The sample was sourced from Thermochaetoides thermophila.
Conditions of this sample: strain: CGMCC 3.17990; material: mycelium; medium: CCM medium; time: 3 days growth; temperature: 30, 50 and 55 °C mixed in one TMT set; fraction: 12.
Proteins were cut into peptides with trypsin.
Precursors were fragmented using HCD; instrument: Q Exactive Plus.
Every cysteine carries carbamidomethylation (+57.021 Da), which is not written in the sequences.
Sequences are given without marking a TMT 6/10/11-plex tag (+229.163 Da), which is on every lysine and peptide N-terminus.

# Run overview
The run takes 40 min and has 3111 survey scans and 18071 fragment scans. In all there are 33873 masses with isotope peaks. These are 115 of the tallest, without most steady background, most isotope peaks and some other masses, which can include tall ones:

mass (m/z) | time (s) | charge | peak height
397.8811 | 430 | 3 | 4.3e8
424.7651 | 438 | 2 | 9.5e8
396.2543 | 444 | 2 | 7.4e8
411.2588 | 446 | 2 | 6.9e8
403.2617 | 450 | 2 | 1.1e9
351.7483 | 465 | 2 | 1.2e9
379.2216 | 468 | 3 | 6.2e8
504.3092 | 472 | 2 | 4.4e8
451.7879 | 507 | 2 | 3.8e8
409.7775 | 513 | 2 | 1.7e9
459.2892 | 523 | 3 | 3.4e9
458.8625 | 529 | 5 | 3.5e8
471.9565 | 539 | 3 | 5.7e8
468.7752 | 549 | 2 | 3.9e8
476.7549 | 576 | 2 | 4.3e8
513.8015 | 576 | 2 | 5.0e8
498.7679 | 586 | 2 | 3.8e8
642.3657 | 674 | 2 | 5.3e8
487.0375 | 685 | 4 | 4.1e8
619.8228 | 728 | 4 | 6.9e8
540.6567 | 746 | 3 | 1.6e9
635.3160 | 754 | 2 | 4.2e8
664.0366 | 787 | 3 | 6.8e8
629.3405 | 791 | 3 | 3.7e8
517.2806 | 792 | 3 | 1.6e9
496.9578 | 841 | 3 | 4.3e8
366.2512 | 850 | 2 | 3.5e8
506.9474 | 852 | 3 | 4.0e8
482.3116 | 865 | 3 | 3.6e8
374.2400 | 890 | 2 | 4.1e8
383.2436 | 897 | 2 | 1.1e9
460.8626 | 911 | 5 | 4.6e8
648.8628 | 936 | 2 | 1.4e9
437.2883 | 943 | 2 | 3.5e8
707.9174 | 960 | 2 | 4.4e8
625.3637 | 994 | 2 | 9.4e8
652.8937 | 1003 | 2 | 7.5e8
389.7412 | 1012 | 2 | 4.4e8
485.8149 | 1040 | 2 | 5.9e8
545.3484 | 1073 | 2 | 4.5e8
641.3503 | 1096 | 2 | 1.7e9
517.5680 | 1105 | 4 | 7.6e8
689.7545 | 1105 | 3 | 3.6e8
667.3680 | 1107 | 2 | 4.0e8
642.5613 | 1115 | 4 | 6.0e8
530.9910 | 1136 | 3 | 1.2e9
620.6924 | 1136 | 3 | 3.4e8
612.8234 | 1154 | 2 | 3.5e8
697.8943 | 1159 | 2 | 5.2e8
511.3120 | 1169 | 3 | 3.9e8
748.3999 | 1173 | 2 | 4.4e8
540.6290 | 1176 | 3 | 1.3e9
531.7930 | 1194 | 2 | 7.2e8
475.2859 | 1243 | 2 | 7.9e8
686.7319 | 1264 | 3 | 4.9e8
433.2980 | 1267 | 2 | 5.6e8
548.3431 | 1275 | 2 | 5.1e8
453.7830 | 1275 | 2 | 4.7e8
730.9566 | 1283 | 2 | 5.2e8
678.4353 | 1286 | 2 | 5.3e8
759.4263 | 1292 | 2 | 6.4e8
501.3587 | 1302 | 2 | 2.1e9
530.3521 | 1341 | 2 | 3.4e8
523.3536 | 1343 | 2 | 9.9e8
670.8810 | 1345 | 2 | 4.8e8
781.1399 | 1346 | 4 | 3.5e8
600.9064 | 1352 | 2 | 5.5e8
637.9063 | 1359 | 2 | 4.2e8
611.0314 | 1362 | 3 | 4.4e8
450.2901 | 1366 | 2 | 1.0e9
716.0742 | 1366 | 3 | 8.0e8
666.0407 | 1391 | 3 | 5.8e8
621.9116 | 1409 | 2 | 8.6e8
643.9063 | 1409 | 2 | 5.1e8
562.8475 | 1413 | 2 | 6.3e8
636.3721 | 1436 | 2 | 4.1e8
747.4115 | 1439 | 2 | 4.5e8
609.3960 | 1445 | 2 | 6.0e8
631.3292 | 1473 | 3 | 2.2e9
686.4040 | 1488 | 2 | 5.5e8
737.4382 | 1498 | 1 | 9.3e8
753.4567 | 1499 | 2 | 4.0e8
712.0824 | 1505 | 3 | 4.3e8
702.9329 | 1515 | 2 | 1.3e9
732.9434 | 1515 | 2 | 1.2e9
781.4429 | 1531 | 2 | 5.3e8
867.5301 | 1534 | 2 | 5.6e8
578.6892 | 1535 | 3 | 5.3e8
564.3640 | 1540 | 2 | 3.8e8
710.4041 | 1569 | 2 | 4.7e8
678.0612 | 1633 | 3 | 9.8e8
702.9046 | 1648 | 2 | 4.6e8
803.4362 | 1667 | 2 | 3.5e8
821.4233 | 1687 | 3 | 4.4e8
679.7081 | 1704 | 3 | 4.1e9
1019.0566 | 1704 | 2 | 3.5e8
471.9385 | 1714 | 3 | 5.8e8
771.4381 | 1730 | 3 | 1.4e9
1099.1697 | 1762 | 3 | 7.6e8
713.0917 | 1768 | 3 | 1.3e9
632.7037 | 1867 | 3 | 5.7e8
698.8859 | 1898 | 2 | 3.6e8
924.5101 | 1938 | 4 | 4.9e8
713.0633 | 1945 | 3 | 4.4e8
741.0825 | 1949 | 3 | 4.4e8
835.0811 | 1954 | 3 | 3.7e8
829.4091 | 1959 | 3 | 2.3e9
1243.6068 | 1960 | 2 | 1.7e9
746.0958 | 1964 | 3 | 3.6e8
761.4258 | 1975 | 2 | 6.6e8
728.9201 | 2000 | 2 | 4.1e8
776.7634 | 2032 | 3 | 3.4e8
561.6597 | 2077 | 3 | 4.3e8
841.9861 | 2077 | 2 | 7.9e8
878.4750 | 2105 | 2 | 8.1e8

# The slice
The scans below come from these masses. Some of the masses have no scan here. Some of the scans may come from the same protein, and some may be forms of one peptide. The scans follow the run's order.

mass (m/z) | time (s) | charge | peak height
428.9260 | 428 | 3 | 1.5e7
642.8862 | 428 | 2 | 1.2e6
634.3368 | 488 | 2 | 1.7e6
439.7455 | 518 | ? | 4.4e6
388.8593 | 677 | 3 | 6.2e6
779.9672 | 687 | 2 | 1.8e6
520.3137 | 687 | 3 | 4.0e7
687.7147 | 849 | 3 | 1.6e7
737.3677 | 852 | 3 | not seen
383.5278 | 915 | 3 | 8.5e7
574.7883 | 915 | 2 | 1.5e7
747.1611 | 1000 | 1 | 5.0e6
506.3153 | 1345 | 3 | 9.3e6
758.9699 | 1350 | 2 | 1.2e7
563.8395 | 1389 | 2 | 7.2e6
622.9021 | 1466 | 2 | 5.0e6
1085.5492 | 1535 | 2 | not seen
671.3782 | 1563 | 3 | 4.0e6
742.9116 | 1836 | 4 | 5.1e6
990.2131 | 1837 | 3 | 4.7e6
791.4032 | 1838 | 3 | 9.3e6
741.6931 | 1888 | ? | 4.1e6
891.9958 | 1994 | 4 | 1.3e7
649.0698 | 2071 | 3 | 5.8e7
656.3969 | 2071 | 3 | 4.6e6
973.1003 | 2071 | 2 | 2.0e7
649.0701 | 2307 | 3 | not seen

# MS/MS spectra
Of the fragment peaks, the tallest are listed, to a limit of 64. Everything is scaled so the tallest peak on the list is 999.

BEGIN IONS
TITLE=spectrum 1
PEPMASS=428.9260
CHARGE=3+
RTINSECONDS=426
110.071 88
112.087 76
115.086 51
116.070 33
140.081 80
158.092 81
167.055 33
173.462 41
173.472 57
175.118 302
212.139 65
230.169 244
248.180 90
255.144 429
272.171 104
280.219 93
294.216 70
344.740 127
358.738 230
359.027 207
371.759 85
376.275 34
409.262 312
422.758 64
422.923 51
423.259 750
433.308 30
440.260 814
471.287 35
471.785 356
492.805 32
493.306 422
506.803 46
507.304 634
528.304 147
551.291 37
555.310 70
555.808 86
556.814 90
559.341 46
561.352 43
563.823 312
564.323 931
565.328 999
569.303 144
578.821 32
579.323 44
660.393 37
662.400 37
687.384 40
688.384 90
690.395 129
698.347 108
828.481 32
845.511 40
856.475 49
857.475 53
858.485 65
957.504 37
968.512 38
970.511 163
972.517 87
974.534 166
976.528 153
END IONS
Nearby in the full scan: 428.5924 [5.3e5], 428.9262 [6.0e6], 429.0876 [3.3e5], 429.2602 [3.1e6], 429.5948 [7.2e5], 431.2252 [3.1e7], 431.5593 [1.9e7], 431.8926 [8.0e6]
Fragment ions: 175.118 is y1, 272.171 is y2, 440.260 is y4, 569.303 is y5, 698.347 is y6, 294.216 is b1^2+, 358.738 is b2^2+, 845.511 is b3, 423.259 is b3^2+, 471.785 is b4^2+, 507.304 is b5^2+, 158.092 is y1-NH3, 255.144 is y2-NH3, 551.291 is y5-H2O, 828.481 is b3-NH3, 422.923 is precursor-H2O^3+, 112.087 is imm. R-NH3, 230.169 is intact tag
Best match: KEEPAPR
Est. probability: 99%
Other possibilities: n/a
From: Coronin (CTHT_0070970, G0SFI7, Chaetomium thermophilum)

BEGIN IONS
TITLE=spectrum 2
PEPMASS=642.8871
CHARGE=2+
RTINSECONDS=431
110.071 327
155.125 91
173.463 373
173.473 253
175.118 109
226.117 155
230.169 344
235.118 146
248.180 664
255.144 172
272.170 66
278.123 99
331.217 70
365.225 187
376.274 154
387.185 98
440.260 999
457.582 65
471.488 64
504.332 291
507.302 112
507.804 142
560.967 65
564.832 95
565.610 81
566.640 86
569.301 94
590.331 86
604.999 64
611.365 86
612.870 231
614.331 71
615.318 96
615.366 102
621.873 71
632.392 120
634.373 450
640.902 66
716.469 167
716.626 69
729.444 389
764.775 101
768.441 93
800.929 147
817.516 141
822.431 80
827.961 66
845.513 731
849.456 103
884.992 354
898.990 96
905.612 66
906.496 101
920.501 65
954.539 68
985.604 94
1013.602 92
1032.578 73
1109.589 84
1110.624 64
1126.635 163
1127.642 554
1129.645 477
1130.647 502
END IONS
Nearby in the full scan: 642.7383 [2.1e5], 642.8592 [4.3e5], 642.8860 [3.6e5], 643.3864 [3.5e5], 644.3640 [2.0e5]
Same neutral mass as scan 1, at another charge and at about the same time. The peaks in common include scan 1's b3, b5^2+, y1, y2, y4 and y5.
Fragment ions: 175.118 is y1, 272.170 is y2, 440.260 is y4, 569.301 is y5, 716.469 is b2, 845.513 is b3, 1013.602 is b5, 507.302 is b5^2+, 255.144 is y2-NH3, 817.516 is a3, 985.604 is a5, 634.373 is precursor-NH3^2+, 230.169 is intact tag, 507.804 is b5^2+ isotope
Best match: KEEPAPR
Est. probability: 80%
Other possibilities: n/a
From: Coronin (CTHT_0070970, G0SFI7, Chaetomium thermophilum), if the peptide is right

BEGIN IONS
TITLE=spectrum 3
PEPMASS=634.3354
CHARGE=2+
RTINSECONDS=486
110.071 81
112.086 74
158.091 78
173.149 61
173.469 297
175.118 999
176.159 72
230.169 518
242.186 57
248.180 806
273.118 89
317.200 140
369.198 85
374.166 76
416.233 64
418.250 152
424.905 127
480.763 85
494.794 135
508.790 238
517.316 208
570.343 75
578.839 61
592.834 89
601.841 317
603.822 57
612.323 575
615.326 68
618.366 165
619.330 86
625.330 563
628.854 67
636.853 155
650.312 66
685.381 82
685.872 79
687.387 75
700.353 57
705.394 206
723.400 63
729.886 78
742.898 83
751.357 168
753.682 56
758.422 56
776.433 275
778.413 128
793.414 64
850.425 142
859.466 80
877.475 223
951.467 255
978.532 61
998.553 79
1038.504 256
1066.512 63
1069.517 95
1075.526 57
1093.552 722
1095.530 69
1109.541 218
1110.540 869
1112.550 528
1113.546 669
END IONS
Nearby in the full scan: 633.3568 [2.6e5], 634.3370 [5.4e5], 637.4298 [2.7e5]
Fragment ions: 175.118 is y1, 650.312 is y6, 751.357 is y7, 850.425 is y8, 951.467 is y9, 317.200 is b1, 418.250 is b2, 517.316 is b3, 618.366 is b4, 705.394 is b5, 776.433 is b6, 877.475 is b7, 978.532 is b8, 1093.552 is b9, 158.091 is y1-NH3, 273.118 is y2-NH3, 374.166 is y3-NH3, 687.387 is b5-H2O, 758.422 is b6-H2O, 859.466 is b7-H2O, 1075.526 is b9-H2O, 625.330 is precursor-H2O^2+, 112.086 is imm. R-NH3, 230.169 is intact tag
Best match: STVTSATTDR
Est. probability: 99%
Other possibilities: n/a
From: Uncharacterized protein (CTHT_0029570, G0S8E2, Chaetomium thermophilum)

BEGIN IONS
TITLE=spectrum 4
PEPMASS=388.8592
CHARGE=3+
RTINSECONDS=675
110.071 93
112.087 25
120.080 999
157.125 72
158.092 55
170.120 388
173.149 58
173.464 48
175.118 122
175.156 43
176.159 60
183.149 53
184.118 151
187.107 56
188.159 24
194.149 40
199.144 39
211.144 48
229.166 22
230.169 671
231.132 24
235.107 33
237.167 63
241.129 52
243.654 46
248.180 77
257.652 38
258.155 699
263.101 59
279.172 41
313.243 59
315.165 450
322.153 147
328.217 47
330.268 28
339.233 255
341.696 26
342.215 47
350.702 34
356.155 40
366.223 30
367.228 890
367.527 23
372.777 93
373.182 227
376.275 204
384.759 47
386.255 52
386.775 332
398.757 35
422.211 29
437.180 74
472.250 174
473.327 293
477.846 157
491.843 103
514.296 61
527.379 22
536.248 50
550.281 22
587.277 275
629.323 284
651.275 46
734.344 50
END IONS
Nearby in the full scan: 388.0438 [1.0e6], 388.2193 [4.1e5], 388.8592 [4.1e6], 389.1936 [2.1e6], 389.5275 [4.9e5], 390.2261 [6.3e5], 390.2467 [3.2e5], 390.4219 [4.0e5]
Fragment ions: 175.118 is y1, 322.153 is y2, 437.180 is y3, 536.248 is y4, 651.275 is y5, 367.228 is b1, 184.118 is b1^2+, 514.296 is b2, 257.652 is b2^2+, 629.323 is b3, 315.165 is b3^2+, 422.211 is b5^2+, 158.092 is y1-NH3, 258.155 is y2-CH4SO, 373.182 is y3-CH4SO, 472.250 is y4-CH4SO, 587.277 is y5-CH4SO, 734.344 is y6-CH4SO, 339.233 is a1, 367.527 is precursor-CH4SO^3+, 235.107 is internal FD-CO, 263.101 is internal FD, 110.071 is imm. H, 112.087 is imm. R-NH3, 120.080 is imm. F, 230.169 is intact tag
Best match: HFDVDM[Oxidation]R
Est. probability: 99%
Other possibilities: n/a
From: Uracil catabolism protein (CTHT_0027580, G0S764, Chaetomium thermophilum)

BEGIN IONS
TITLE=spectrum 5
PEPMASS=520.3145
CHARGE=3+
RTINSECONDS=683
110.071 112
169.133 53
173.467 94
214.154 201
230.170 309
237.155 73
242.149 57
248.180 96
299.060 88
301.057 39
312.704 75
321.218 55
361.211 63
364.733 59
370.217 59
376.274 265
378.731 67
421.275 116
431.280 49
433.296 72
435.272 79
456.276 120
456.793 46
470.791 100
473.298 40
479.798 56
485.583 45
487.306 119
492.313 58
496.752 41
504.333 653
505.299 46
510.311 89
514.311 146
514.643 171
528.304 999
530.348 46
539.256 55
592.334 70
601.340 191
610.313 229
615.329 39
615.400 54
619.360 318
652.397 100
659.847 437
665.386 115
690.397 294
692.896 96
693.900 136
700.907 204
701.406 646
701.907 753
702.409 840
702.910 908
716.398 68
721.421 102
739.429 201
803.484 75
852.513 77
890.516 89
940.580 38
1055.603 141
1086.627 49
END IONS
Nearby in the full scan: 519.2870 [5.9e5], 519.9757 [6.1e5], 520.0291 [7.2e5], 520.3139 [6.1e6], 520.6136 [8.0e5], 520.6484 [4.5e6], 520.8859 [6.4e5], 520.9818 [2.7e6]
Fragment ions: 376.274 is y1, 504.333 is y2, 619.360 is y3, 690.397 is y4, 803.484 is y5, 890.516 is y6, 1086.627 is y8, 473.298 is b2, 237.155 is b2^2+, 378.731 is b5^2+, 435.272 is b6^2+, 940.580 is b7, 470.791 is b7^2+, 1055.603 is b8, 528.304 is b8^2+, 592.334 is b9^2+, 487.306 is y2-NH3, 456.276 is b2-NH3, 652.397 is b4-NH3, 739.429 is b5-NH3, 370.217 is b5-NH3^2+, 852.513 is b6-NH3, 514.311 is precursor-H2O^3+, 514.643 is precursor-NH3^3+, 230.170 is intact tag
Best match: SRPVSLADQK
Est. probability: 99%
Other possibilities: n/a
From: Coronin (CTHT_0070970, G0SFI7, Chaetomium thermophilum)

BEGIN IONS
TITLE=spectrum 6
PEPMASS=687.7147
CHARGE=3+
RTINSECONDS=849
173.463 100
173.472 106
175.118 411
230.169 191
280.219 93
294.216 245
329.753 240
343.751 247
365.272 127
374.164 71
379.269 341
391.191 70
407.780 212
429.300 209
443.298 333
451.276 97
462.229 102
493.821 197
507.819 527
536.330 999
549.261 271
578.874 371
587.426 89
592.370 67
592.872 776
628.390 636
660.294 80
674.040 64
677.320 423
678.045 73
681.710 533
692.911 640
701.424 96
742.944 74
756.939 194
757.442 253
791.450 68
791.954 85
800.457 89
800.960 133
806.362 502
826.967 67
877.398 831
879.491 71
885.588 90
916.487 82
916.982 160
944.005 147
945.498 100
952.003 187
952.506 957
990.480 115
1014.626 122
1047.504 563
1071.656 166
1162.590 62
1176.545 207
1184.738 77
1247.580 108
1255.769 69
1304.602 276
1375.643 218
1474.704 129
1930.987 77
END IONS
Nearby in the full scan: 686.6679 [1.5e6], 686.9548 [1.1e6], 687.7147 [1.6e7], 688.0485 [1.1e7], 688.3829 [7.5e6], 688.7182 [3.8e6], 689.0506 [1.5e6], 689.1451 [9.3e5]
Fragment ions: 175.118 is y1, 391.191 is y3, 462.229 is y4, 549.261 is y5, 677.320 is y6, 806.362 is y7, 877.398 is y8, 990.480 is y9, 1047.504 is y10, 1176.545 is y11, 1247.580 is y12, 1304.602 is y13, 1375.643 is y14, 1474.704 is y15, 587.426 is b1, 294.216 is b1^2+, 343.751 is b2^2+, 379.269 is b3^2+, 407.780 is b4^2+, 885.588 is b5, 443.298 is b5^2+, 1014.626 is b6, 507.819 is b6^2+, 1071.656 is b7, 536.330 is b7^2+, 1184.738 is b8, 592.872 is b8^2+, 1255.769 is b9, 628.390 is b9^2+, 692.911 is b10^2+, 756.939 is b11^2+, 800.457 is b12^2+, 879.491 is b14^2+, 944.005 is b15^2+, 374.164 is y3-NH3, 660.294 is y6-NH3, 791.450 is b12-H2O^2+, 826.967 is b13-H2O^2+, 681.710 is precursor-H2O^3+, 230.169 is intact tag, 757.442 is b11^2+ isotope, 791.954 is b12-H2O^2+ isotope, 800.960 is b12^2+ isotope
Best match: KVAGAEGLAEQSASER
Est. probability: 99%
Other possibilities: n/a
From: Coronin (CTHT_0070970, G0SFI7, Chaetomium thermophilum)

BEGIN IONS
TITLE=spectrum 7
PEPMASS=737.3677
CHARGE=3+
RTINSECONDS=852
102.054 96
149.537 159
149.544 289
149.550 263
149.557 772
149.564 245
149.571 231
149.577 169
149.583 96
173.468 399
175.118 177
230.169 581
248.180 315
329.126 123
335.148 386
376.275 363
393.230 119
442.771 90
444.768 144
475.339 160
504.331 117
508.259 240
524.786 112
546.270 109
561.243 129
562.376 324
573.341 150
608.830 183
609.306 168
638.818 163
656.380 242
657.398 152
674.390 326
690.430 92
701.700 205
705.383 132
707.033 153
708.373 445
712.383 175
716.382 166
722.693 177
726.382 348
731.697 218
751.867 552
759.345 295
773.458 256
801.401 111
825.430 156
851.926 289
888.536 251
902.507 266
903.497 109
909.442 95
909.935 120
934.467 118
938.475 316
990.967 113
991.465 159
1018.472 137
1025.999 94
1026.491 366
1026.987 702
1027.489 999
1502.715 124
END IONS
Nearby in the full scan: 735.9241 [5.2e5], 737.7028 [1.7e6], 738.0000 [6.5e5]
Fragment ions: 175.118 is y1, 335.148 is y2, 561.243 is y4, 759.345 is y6, 638.818 is y8^2+, 1502.715 is y10, 751.867 is y10^2+, 801.401 is y11^2+, 851.926 is y12^2+, 909.442 is y13^2+, 393.230 is b1, 508.259 is b2, 609.306 is b3, 708.373 is b4, 934.467 is b6, 726.382 is b8^2+, 825.430 is b10^2+, 938.475 is b12^2+, 731.697 is precursor-NH3^3+, 102.054 is imm. E, 230.169 is intact tag
Best match: YDTVPECKPTPECR
Est. probability: 99%
Other possibilities: n/a
From: triacylglycerol lipase (CTHT_0070750, G0SFG7, Chaetomium thermophilum)

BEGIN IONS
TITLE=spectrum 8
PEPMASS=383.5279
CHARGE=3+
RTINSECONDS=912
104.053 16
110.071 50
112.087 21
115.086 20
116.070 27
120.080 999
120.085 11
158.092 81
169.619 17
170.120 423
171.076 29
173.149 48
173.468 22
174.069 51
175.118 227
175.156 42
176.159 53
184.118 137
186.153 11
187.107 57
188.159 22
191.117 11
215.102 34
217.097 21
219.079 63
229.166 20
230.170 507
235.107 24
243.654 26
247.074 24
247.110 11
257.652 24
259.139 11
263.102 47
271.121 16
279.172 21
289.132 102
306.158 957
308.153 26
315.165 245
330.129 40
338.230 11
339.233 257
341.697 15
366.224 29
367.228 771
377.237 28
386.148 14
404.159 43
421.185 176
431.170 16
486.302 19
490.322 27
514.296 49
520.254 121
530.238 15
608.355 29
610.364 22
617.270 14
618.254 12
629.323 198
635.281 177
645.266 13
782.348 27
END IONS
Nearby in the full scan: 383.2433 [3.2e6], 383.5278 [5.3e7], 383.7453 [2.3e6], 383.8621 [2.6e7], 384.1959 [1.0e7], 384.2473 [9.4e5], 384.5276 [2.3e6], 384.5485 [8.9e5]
Against scan 4, this peptide measures about 15.99 Da lighter. Recurring here: scan 4's b1, b1^2+, b2, b2^2+, b3, b3^2+ and y1. Shifted by that mass: that scan's y2 to 306.158, y3 to 421.185, y4 to 520.254, y5 to 635.281.
Fragment ions: 175.118 is y1, 306.158 is y2, 421.185 is y3, 520.254 is y4, 635.281 is y5, 782.348 is y6, 367.228 is b1, 184.118 is b1^2+, 514.296 is b2, 257.652 is b2^2+, 629.323 is b3, 315.165 is b3^2+, 158.092 is y1-NH3, 289.132 is y2-NH3, 404.159 is y3-NH3, 617.270 is y5-H2O, 618.254 is y5-NH3, 339.233 is a1, 486.302 is a2, 187.107 is internal DV-CO, 215.102 is internal DV, 219.079 is internal DM-CO, 235.107 is internal FD-CO, 247.074 is internal DM, 263.102 is internal FD, 330.129 is internal DVD, 104.053 is imm. M, 110.071 is imm. H, 112.087 is imm. R-NH3, 120.080 is imm. F, 230.170 is intact tag
Best match: HFDVDMR
Est. probability: 99%
Other possibilities: n/a
From: Uracil catabolism protein (CTHT_0027580, G0S764, Chaetomium thermophilum)

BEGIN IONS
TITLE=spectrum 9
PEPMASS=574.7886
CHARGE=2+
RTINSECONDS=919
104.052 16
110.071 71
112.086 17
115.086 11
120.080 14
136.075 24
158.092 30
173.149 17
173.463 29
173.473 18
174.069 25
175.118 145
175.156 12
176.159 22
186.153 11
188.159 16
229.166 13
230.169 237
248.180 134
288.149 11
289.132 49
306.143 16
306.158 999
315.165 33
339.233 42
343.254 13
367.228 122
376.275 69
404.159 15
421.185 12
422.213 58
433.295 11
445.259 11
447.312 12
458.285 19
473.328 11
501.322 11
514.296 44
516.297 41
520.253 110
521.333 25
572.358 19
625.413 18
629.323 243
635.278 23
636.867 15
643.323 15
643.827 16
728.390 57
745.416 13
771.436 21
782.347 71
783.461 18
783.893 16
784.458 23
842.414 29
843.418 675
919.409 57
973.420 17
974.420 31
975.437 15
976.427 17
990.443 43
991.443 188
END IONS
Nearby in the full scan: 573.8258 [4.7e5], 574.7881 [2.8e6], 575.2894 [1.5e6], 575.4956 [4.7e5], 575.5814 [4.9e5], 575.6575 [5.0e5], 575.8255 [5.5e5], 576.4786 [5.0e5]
Same neutral mass as scan 8, in a different charge state and at about the same time. Shared peaks include that scan's b2, b3, y1, y2, y3, y4, y5 and y6.
Fragment ions: 175.118 is y1, 306.158 is y2, 421.185 is y3, 520.253 is y4, 635.278 is y5, 782.347 is y6, 367.228 is b1, 514.296 is b2, 629.323 is b3, 728.390 is b4, 843.418 is b5, 422.213 is b5^2+, 158.092 is y1-NH3, 288.149 is y2-H2O, 289.132 is y2-NH3, 404.159 is y3-NH3, 339.233 is a1, 104.052 is imm. M, 110.071 is imm. H, 112.086 is imm. R-NH3, 120.080 is imm. F, 230.169 is intact tag
Best match: HFDVDMR
Est. probability: 99%
Other possibilities: n/a
From: Uracil catabolism protein (CTHT_0027580, G0S764, Chaetomium thermophilum)

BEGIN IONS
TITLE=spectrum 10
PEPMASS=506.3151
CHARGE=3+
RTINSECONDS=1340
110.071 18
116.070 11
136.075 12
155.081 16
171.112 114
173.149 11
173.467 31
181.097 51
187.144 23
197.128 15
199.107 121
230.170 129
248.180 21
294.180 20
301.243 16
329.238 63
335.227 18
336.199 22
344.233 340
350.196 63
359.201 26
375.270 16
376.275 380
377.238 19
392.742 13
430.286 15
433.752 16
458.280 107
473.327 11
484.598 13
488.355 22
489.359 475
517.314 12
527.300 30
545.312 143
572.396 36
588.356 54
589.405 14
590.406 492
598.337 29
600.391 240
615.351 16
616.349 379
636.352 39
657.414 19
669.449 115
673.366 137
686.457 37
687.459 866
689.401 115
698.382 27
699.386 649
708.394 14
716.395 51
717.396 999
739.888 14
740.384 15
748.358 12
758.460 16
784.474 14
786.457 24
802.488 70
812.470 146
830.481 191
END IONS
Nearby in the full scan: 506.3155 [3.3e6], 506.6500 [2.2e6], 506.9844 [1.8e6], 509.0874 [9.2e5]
Fragment ions: 376.275 is y1, 489.359 is y2, 590.406 is y3, 687.459 is y4, 344.233 is y4^2+, 329.238 is b1, 458.280 is b2, 545.312 is b3, 616.349 is b4, 717.396 is b5, 830.481 is b6, 572.396 is y3-H2O, 669.449 is y4-H2O, 335.227 is y4-H2O^2+, 527.300 is b3-H2O, 598.337 is b4-H2O, 699.386 is b5-H2O, 812.470 is b6-H2O, 301.243 is a1, 430.286 is a2, 517.314 is a3, 588.356 is a4, 689.401 is a5, 802.488 is a6, 171.112 is internal PT-CO, 181.097 is internal PT-H2O, 199.107 is internal PT, 230.170 is intact tag
Best match: VESATIPTLK
Est. probability: 99%
Other possibilities: n/a
From: Long-chain fatty-acid-CoA ligase-like protein (CTHT_0014850, G0S1U5, Chaetomium thermophilum)

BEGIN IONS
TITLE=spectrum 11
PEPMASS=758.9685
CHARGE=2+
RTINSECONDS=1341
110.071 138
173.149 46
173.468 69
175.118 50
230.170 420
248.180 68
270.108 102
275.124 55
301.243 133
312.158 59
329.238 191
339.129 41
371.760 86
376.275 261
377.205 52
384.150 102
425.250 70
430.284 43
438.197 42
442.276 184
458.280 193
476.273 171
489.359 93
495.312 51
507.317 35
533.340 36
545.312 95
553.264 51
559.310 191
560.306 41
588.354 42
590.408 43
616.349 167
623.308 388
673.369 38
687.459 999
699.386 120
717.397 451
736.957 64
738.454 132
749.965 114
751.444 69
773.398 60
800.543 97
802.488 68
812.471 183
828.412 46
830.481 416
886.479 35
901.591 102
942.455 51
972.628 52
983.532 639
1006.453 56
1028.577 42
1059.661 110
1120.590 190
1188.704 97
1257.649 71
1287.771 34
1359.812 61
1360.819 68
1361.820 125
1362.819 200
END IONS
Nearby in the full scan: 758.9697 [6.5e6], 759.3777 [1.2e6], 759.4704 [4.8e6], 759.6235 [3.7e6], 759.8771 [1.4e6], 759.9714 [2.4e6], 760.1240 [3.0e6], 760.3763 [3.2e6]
Same neutral mass as scan 10, at another charge and at about the same time. The peaks in common include scan 10's b3, b4, b5, b6, y1, y2, y3 and y4.
Fragment ions: 376.275 is y1, 489.359 is y2, 590.408 is y3, 687.459 is y4, 800.543 is y5, 901.591 is y6, 972.628 is y7, 1059.661 is y8, 1188.704 is y9, 329.238 is b1, 458.280 is b2, 545.312 is b3, 616.349 is b4, 717.397 is b5, 830.481 is b6, 1028.577 is b8, 699.386 is b5-H2O, 812.471 is b6-H2O, 301.243 is a1, 430.284 is a2, 588.354 is a4, 802.488 is a6, 749.965 is precursor-H2O^2+, 230.170 is intact tag
Best match: VESATIPTLK
Est. probability: 99%
Other possibilities: n/a
From: Long-chain fatty-acid-CoA ligase-like protein (CTHT_0014850, G0S1U5, Chaetomium thermophilum)
Probably mixed in: M[Oxidation]VM[Oxidation]PGDNVEMVAEIHHPIAMEPGLR, 4+, precursor 759.37. Ions: 175.118 is y1, 442.276 is y4, 476.273 is b2, 623.308 is b3, 773.398 is y7, 886.479 is y8, 983.532 is y9, 1006.453 is b7, 1120.590 is y10, 1257.649 is y11

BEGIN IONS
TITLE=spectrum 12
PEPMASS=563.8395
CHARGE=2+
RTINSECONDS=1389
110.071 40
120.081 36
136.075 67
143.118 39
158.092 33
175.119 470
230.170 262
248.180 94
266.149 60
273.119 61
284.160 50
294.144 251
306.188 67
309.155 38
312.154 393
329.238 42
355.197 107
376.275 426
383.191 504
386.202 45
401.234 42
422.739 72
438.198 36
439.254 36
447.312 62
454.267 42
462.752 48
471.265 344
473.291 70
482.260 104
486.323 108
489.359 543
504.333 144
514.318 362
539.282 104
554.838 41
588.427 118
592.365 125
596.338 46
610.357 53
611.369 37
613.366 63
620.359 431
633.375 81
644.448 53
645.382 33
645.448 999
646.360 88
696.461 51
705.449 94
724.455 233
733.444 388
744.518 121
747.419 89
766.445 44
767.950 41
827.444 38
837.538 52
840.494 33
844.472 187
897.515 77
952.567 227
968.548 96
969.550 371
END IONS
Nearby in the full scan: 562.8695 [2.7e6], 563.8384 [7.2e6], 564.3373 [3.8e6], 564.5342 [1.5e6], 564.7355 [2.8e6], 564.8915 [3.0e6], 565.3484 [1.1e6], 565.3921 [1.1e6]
Fragment ions: 175.119 is y1, 613.366 is y5, 840.494 is y8, 401.234 is b3, 514.318 is b4, 611.369 is b5, 724.455 is b6, 837.538 is b7, 952.567 is b8, 158.092 is y1-NH3, 273.119 is y2-NH3, 386.202 is y3-NH3, 596.338 is y5-NH3, 766.445 is y7-NH3, 486.323 is a4, 696.461 is a6, 554.838 is precursor-H2O^2+, 230.170 is intact tag
Best match: GGGLPLLDR
Est. probability: 99%
Other possibilities: n/a
From: Cholesterol oxidase (CTHT_0027980, G0S7F7, Chaetomium thermophilum)

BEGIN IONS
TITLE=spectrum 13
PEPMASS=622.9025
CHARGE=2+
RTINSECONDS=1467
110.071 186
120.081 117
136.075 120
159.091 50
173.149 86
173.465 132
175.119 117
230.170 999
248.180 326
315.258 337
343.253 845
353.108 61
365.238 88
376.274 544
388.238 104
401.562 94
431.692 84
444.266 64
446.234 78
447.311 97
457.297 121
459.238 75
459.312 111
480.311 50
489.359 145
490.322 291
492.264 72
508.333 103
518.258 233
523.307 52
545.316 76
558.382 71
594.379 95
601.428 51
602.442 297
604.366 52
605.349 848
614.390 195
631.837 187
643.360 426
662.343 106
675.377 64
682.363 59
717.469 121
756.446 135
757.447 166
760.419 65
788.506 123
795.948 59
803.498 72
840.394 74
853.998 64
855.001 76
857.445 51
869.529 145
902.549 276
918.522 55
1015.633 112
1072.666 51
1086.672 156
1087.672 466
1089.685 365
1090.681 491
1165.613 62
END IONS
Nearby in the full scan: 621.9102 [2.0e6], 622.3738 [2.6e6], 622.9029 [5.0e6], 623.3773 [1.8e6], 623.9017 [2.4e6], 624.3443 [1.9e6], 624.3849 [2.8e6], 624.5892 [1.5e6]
Fragment ions: 376.274 is y1, 489.359 is y2, 602.442 is y3, 717.469 is y4, 788.506 is y5, 902.549 is y6, 343.253 is b1, 457.297 is b2, 643.360 is b4, 756.446 is b5, 869.529 is b6, 315.258 is a1, 614.390 is precursor-NH3^2+, 230.170 is intact tag
Best match: LNADLLK
Est. probability: 99%
Other possibilities: n/a
From: polynucleotide adenylyltransferase (CTHT_0004300, G0RZV1, Chaetomium thermophilum)

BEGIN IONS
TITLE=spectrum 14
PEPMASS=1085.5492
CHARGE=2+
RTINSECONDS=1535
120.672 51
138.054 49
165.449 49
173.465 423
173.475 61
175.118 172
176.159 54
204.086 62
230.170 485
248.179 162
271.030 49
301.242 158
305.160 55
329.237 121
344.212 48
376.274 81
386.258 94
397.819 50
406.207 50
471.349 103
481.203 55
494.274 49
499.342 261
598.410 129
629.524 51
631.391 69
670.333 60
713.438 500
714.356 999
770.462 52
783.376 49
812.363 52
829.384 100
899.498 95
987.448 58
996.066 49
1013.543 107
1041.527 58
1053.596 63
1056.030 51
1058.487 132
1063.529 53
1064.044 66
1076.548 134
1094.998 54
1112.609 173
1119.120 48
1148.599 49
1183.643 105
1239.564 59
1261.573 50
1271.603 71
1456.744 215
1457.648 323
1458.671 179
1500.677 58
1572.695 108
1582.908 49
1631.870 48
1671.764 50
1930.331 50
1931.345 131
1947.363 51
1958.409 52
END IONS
Fragment ions: 175.118 is y1, 494.274 is y4, 714.356 is y6, 829.384 is y7, 987.448 is y9, 1058.487 is y10, 1271.603 is y12, 1457.648 is y14, 1572.695 is y15, 1671.764 is y16, 329.237 is b1, 386.258 is b2, 499.342 is b3, 598.410 is b4, 713.438 is b5, 770.462 is b6, 899.498 is b7, 1013.543 is b8, 1112.609 is b9, 1183.643 is b10, 1456.744 is b13, 305.160 is y2-NH3, 406.207 is y3-NH3, 812.363 is y7-NH3, 301.242 is a1, 471.349 is a3, 1076.548 is precursor-H2O^2+, 230.170 is intact tag
Best match: VGLVDGENVATGN[Deamidated]GYATFR
Est. probability: 99%
Other possibilities: n/a
From: Parallel beta-helix repeat-containing protein (CTHT_0045440, G0S9D4, Chaetomium thermophilum)

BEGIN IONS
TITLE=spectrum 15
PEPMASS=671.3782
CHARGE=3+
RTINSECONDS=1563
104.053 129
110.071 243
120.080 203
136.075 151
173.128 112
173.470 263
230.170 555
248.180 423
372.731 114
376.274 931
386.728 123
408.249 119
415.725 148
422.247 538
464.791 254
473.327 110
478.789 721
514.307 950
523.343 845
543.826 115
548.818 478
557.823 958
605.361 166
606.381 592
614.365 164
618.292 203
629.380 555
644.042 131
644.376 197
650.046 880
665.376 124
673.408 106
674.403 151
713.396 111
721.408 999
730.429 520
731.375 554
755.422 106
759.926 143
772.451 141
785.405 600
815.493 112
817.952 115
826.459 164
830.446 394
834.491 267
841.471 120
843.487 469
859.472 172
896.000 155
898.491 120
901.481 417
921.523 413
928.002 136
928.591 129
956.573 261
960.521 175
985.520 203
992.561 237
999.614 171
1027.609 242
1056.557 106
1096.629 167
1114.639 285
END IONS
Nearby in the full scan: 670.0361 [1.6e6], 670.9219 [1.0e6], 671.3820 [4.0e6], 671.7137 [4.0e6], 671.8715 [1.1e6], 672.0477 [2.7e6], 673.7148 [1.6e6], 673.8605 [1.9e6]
Fragment ions: 376.274 is y1, 523.343 is y2, 785.405 is y4, 898.491 is y5, 985.520 is y6, 1056.557 is y7, 772.451 is b5, 386.728 is b5^2+, 843.487 is b6, 422.247 is b6^2+, 956.573 is b7, 478.789 is b7^2+, 1027.609 is b8, 514.307 is b8^2+, 1114.639 is b9, 557.823 is b9^2+, 614.365 is b10^2+, 606.381 is y3-CH4SO, 721.408 is y4-CH4SO, 834.491 is y5-CH4SO, 921.523 is y6-CH4SO, 992.561 is y7-CH4SO, 755.422 is b5-NH3, 826.459 is b6-NH3, 1096.629 is b9-H2O, 548.818 is b9-H2O^2+, 605.361 is b10-H2O^2+, 815.493 is a6, 999.614 is a8, 650.046 is precursor-CH4SO^3+, 665.376 is precursor-H2O^3+, 104.053 is imm. M, 120.080 is imm. F, 230.170 is intact tag
Best match: RSEGIALASLDM[Oxidation]FK
Est. probability: 99%
Other possibilities: n/a
From: Uracil catabolism protein (CTHT_0027580, G0S764, Chaetomium thermophilum)

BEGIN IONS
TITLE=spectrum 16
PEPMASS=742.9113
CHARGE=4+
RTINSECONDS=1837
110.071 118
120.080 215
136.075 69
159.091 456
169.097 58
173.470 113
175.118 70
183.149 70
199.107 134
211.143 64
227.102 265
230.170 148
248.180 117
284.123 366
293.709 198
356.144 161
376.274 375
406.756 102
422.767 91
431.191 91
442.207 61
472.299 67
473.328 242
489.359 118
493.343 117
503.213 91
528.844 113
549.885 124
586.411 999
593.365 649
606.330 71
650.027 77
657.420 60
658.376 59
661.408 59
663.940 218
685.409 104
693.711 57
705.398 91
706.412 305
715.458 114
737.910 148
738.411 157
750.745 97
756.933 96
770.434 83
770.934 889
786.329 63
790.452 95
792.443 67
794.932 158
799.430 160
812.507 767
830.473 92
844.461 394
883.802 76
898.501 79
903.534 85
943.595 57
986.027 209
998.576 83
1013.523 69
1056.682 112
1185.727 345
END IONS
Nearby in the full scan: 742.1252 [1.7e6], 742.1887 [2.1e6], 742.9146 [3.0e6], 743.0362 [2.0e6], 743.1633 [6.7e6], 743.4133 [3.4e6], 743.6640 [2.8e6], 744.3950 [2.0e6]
Fragment ions: 376.274 is y1, 489.359 is y2, 586.411 is y3, 293.709 is y3^2+, 715.458 is y4, 812.507 is y5, 406.756 is y5^2+, 998.576 is y6, 1013.523 is y15^2+, 422.767 is b4^2+, 943.595 is b5, 472.299 is b5^2+, 1056.682 is b6, 528.844 is b6^2+, 1185.727 is b7, 593.365 is b7^2+, 706.412 is b9^2+, 770.934 is b10^2+, 844.461 is b11^2+, 986.027 is b14^2+, 738.411 is precursor-H2O^4+, 169.097 is internal PA, 183.149 is internal PL-CO, 199.107 is internal EP-CO, 211.143 is internal PL, 227.102 is internal EP, 284.123 is internal PAD, 356.144 is internal EPE, 431.191 is internal FPAD, 503.213 is internal PEEF, 120.080 is imm. F, 159.091 is imm. W, 230.170 is intact tag
Best match: KAADVLEPEEFPADWPEPLK
Est. probability: 99%
Other possibilities: n/a
From: Cholesterol oxidase (CTHT_0027980, G0S7F7, Chaetomium thermophilum)

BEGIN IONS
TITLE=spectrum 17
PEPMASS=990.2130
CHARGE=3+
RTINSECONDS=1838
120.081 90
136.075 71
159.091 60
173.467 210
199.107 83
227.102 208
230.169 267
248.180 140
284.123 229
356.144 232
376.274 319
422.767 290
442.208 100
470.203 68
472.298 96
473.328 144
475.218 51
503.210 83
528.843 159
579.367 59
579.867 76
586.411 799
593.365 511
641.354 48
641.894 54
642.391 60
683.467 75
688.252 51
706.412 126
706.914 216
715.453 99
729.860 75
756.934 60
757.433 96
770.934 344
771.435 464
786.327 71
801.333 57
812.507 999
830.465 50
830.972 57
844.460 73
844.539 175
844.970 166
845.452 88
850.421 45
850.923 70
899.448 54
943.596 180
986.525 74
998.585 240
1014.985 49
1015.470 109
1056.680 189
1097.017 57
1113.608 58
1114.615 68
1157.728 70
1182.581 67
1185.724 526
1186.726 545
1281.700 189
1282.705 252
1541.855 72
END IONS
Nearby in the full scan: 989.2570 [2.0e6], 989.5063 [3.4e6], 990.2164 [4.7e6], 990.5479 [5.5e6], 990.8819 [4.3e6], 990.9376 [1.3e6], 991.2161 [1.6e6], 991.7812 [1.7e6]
The same neutral mass as scan 16, at another charge and at about the same time. The peaks in common include that scan's b9^2+, b10^2+, b11^2+, y1, y3, y4, y5 and y6.
Fragment ions: 376.274 is y1, 586.411 is y3, 715.453 is y4, 812.507 is y5, 998.585 is y6, 1113.608 is y7, 1281.700 is y9, 641.354 is y9^2+, 422.767 is b4^2+, 943.596 is b5, 472.298 is b5^2+, 1056.680 is b6, 528.843 is b6^2+, 1185.724 is b7, 593.365 is b7^2+, 641.894 is b8^2+, 706.412 is b9^2+, 770.934 is b10^2+, 844.460 is b11^2+, 1157.728 is a7, 199.107 is internal EP-CO, 227.102 is internal EP, 284.123 is internal PAD, 356.144 is internal EPE, 470.203 is internal PADW, 503.210 is internal PEEF, 120.081 is imm. F, 159.091 is imm. W, 230.169 is intact tag, 642.391 is b8^2+ isotope, 706.914 is b9^2+ isotope, 771.435 is b10^2+ isotope, 1114.615 is y7 isotope, 1186.726 is b7 isotope, 1282.705 is y9 isotope
Best match: KAADVLEPEEFPADWPEPLK
Est. probability: 98%
Other possibilities: n/a
From: Cholesterol oxidase (CTHT_0027980, G0S7F7, Chaetomium thermophilum)

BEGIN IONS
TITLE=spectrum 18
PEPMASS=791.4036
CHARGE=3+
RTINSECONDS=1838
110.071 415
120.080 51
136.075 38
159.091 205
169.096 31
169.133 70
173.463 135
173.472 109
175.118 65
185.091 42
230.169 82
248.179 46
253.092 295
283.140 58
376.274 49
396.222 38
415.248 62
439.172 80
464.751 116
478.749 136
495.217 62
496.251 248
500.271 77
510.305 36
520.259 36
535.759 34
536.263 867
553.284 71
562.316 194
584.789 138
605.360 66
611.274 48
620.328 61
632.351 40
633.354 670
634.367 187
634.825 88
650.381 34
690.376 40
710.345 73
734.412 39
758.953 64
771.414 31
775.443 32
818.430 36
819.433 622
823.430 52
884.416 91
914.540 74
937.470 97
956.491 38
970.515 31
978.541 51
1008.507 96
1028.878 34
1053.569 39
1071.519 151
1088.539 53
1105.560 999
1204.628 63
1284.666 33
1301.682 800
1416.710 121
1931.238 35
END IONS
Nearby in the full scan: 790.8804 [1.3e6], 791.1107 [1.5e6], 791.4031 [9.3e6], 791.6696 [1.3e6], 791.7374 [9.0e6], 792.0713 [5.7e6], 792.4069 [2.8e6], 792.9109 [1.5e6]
Fragment ions: 175.118 is y1, 496.251 is y4, 611.274 is y5, 710.345 is y6, 823.430 is y7, 937.470 is y8, 1008.507 is y9, 1105.560 is y10, 553.284 is y10^2+, 1204.628 is y11, 1301.682 is y12, 1416.710 is y13, 415.248 is b3, 562.316 is b4, 633.354 is b5, 819.433 is b6, 956.491 is b7, 478.749 is b7^2+, 1071.519 is b8, 536.263 is b8^2+, 584.789 is b9^2+, 1088.539 is y10-NH3, 1284.666 is y12-NH3, 605.360 is a5, 169.096 is internal PA, 253.092 is internal HD, 283.140 is internal PAN, 396.222 is internal PANL, 439.172 is internal WHD, 110.071 is imm. H, 120.080 is imm. F, 159.091 is imm. W, 230.169 is intact tag
Best match: GGAFAWHDPVPANLVDSFSR
Est. probability: 99%
Other possibilities: n/a
From: chitinase (CTHT_0048020, G0SAW4, Chaetomium thermophilum)

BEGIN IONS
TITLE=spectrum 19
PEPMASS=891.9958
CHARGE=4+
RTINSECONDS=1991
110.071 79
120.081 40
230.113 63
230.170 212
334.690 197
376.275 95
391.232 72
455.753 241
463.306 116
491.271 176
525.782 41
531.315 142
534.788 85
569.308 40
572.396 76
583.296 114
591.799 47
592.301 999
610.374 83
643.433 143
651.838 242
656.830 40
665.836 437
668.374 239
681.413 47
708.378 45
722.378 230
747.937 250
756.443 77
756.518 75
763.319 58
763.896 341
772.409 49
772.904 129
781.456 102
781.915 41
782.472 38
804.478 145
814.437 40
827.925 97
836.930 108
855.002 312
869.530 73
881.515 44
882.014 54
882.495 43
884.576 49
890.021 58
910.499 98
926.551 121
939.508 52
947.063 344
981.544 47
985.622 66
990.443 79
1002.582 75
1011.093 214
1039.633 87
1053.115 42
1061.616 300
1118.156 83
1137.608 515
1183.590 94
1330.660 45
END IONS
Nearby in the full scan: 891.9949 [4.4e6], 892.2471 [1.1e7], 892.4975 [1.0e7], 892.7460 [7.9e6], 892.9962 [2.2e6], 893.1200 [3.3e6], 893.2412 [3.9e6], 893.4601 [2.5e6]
Fragment ions: 376.275 is y1, 463.306 is y2, 610.374 is y3, 681.413 is y4, 939.508 is y7, 1137.608 is y9, 569.308 is y9^2+, 747.937 is y10^2+, 804.478 is y11^2+, 855.002 is y12^2+, 947.063 is y14^2+, 1011.093 is y15^2+, 1061.616 is y16^2+, 1118.156 is y17^2+, 531.315 is b3, 668.374 is b4, 334.690 is b4^2+, 781.456 is b5, 391.232 is b5^2+, 910.499 is b6, 455.753 is b6^2+, 981.544 is b7, 491.271 is b7^2+, 534.788 is b8^2+, 1183.590 is b9, 592.301 is b9^2+, 1330.660 is b10, 665.836 is b10^2+, 722.378 is b11^2+, 772.904 is b12^2+, 836.930 is b13^2+, 881.515 is y13-H2O^2+, 882.014 is y13-NH3^2+, 1002.582 is y15-NH3^2+, 525.782 is b8-H2O^2+, 583.296 is b9-H2O^2+, 656.830 is b10-H2O^2+, 763.896 is b12-H2O^2+, 827.925 is b13-H2O^2+, 230.113 is internal TQ, 572.396 is internal TLK, 643.433 is internal ATLK, 110.071 is imm. H, 120.081 is imm. F, 230.170 is intact tag
Best match: GIMHIEASDFLTQIATLKPTGSNAFSK
Est. probability: 99%
Other possibilities: n/a
From: Cholesterol oxidase (CTHT_0027980, G0S7F7, Chaetomium thermophilum)

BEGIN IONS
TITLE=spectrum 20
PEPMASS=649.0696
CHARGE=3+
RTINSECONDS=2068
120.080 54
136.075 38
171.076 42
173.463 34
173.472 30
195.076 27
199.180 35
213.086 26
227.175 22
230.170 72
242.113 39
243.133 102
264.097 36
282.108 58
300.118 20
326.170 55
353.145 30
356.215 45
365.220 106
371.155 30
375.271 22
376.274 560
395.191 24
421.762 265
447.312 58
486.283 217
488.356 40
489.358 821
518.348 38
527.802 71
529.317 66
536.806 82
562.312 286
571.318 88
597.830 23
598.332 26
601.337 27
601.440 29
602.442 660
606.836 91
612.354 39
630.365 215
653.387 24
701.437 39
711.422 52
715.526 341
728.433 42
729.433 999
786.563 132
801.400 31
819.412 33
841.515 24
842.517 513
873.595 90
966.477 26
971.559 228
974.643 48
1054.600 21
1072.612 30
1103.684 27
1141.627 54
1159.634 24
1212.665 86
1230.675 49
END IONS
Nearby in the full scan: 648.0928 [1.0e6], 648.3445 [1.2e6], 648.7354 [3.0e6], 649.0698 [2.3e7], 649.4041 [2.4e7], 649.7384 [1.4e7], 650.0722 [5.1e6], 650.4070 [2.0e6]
Fragment ions: 376.274 is y1, 489.358 is y2, 602.442 is y3, 715.526 is y4, 786.563 is y5, 873.595 is y6, 974.643 is y7, 1103.684 is y8, 529.317 is b3, 630.365 is b4, 729.433 is b5, 842.517 is b6, 971.559 is b7, 1072.612 is b8, 1159.634 is b9, 1230.675 is b10, 612.354 is b4-H2O, 711.422 is b5-H2O, 1054.600 is b8-H2O, 1141.627 is b9-H2O, 1212.665 is b10-H2O, 701.437 is a5, 199.180 is internal IL-CO, 227.175 is internal IL, 243.133 is internal IE, 230.170 is intact tag
Best match: AIDTVIETSAILIK
Est. probability: 99%
Other possibilities: n/a
From: ATP phosphoribosyltransferase (CTHT_0059680, G0SET9, Chaetomium thermophilum)

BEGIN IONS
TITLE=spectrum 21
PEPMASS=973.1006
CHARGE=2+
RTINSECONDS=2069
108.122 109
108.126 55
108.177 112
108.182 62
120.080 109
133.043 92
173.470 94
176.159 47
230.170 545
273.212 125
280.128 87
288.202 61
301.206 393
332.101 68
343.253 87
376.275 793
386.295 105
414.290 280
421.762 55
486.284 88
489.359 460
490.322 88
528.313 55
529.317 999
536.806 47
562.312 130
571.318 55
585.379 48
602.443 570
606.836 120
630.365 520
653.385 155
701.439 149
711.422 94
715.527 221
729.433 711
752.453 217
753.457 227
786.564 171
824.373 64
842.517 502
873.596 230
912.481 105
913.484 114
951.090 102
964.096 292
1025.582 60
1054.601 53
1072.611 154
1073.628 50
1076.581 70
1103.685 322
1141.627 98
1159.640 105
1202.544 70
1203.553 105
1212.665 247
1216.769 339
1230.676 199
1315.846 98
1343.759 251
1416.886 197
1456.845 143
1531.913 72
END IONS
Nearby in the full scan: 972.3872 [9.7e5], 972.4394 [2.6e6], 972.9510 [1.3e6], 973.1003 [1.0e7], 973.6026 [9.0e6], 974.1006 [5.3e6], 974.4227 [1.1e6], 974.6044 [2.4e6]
The same neutral mass as scan 20, in a different charge state and at about the same time. Shared peaks include that scan's b10, y1, y2, y3, y4, y5, y6 and y8.
Fragment ions: 376.275 is y1, 489.359 is y2, 602.443 is y3, 715.527 is y4, 786.564 is y5, 873.596 is y6, 1103.685 is y8, 1216.769 is y9, 1315.846 is y10, 1416.886 is y11, 1531.913 is y12, 301.206 is b1, 414.290 is b2, 529.317 is b3, 630.365 is b4, 729.433 is b5, 842.517 is b6, 1072.611 is b8, 1159.640 is b9, 1230.676 is b10, 1343.759 is b11, 1456.845 is b12, 711.422 is b5-H2O, 1054.601 is b8-H2O, 1141.627 is b9-H2O, 1212.665 is b10-H2O, 273.212 is a1, 386.295 is a2, 701.439 is a5, 964.096 is precursor-H2O^2+, 230.170 is intact tag
Best match: AIDTVIETSAILIK
Est. probability: 99%
Other possibilities: n/a
From: ATP phosphoribosyltransferase (CTHT_0059680, G0SET9, Chaetomium thermophilum)

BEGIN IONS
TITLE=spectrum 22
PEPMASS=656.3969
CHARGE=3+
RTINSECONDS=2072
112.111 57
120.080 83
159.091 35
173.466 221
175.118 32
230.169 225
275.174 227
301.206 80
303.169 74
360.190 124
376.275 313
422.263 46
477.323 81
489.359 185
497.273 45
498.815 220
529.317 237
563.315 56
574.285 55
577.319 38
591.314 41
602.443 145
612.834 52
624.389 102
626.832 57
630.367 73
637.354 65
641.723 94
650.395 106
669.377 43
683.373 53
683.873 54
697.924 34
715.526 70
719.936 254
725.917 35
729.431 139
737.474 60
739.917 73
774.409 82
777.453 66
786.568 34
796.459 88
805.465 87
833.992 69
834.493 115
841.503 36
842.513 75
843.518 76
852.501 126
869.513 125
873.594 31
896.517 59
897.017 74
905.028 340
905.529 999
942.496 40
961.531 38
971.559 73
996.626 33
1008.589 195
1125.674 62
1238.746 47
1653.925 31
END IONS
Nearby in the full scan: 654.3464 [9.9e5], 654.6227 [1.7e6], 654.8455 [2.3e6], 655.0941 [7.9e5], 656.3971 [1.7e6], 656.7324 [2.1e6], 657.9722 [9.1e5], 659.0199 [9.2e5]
Fragment ions: -
Best match: none found

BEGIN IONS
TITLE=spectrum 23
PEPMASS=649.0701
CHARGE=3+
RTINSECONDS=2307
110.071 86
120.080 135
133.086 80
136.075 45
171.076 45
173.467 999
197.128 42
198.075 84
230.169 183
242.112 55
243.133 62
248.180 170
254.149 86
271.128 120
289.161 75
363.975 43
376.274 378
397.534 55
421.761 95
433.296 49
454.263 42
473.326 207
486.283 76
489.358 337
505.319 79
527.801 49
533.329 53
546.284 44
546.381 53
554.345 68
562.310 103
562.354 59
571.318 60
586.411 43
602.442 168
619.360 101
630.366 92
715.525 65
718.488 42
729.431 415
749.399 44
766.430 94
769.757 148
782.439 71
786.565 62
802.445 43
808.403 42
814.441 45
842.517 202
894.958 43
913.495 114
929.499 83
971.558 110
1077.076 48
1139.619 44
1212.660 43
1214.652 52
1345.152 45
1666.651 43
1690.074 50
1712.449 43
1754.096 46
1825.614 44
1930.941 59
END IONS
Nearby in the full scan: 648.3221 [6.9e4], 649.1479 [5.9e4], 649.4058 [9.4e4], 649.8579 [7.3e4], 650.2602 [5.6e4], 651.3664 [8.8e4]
Same precursor as scan 20, but 4 min later. Recurring here: scan 20's b5, b6, b7, y1, y2, y3, y4 and y5.
Fragment ions: 376.274 is y1, 489.358 is y2, 602.442 is y3, 715.525 is y4, 786.565 is y5, 630.366 is b4, 729.431 is b5, 842.517 is b6, 971.558 is b7, 1212.660 is b10-H2O, 230.169 is intact tag
Best match: AIDTVIETSAILIK
Est. probability: 99%
Other possibilities: n/a
From: ATP phosphoribosyltransferase (CTHT_0059680, G0SET9, Chaetomium thermophilum)

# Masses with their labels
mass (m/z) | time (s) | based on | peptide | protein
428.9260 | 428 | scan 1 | KEEPAPR | Coronin (G0SFI7)
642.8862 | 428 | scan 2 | KEEPAPR (uncertain) | Coronin (G0SFI7), if the peptide is right
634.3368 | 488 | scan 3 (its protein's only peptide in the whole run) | STVTSATTDR | Uncharacterized protein (G0S8E2) (rests on one peptide)
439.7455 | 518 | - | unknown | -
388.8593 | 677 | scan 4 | HFDVDM[Oxidation]R | Uracil catabolism protein (G0S764)
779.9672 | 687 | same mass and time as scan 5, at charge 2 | SRPVSLADQK | Coronin (G0SFI7)
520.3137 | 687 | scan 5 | SRPVSLADQK | Coronin (G0SFI7)
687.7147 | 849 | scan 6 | KVAGAEGLAEQSASER | Coronin (G0SFI7)
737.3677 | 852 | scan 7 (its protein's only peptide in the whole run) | YDTVPECKPTPECR | triacylglycerol lipase (G0SFG7) (rests on one peptide)
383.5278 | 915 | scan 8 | HFDVDMR | Uracil catabolism protein (G0S764)
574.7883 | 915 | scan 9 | HFDVDMR | Uracil catabolism protein (G0S764)
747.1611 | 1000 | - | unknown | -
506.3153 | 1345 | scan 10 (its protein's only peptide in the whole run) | VESATIPTLK | Long-chain fatty-acid-CoA ligase-like protein (G0S1U5) (rests on one peptide)
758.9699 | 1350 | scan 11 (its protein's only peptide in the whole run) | VESATIPTLK | Long-chain fatty-acid-CoA ligase-like protein (G0S1U5) (rests on one peptide)
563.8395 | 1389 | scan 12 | GGGLPLLDR | Cholesterol oxidase (G0S7F7)
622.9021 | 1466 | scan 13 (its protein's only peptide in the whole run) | LNADLLK | polynucleotide adenylyltransferase (G0RZV1) (rests on one peptide)
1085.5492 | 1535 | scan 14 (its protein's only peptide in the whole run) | VGLVDGENVATGN[Deamidated]GYATFR | Parallel beta-helix repeat-containing protein (G0S9D4) (rests on one peptide)
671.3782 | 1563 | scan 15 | RSEGIALASLDM[Oxidation]FK | Uracil catabolism protein (G0S764)
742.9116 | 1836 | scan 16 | KAADVLEPEEFPADWPEPLK | Cholesterol oxidase (G0S7F7)
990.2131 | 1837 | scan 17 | KAADVLEPEEFPADWPEPLK | Cholesterol oxidase (G0S7F7)
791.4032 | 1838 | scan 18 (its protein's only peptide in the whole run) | GGAFAWHDPVPANLVDSFSR | chitinase (G0SAW4) (rests on one peptide)
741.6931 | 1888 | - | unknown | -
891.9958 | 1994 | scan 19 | GIMHIEASDFLTQIATLKPTGSNAFSK | Cholesterol oxidase (G0S7F7)
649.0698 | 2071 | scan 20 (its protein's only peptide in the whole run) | AIDTVIETSAILIK | ATP phosphoribosyltransferase (G0SET9) (rests on one peptide)
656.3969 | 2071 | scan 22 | unknown | -
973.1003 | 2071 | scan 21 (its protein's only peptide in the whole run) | AIDTVIETSAILIK | ATP phosphoribosyltransferase (G0SET9) (rests on one peptide)
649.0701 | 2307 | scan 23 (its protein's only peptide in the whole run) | AIDTVIETSAILIK | ATP phosphoribosyltransferase (G0SET9) (rests on one peptide)

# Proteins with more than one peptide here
- Scans 1, 5 and 6: 3 peptides of Coronin (CTHT_0070970, G0SFI7, Chaetomium thermophilum). These scans cover residues 447-463 and 625-640 of its 653 residues. Scan 2 may belong here too.
- Scans 4, 8, 9 and 15: 2 peptides of Uracil catabolism protein (CTHT_0027580, G0S764, Chaetomium thermophilum). These scans cover residues 117-123 and 216-229 of its 547 residues.
- Scans 12, 16, 17 and 19: 3 peptides of Cholesterol oxidase (CTHT_0027980, G0S7F7, Chaetomium thermophilum). These scans cover residues 252-271, 912-938 and 1143-1151 of its 1364 residues.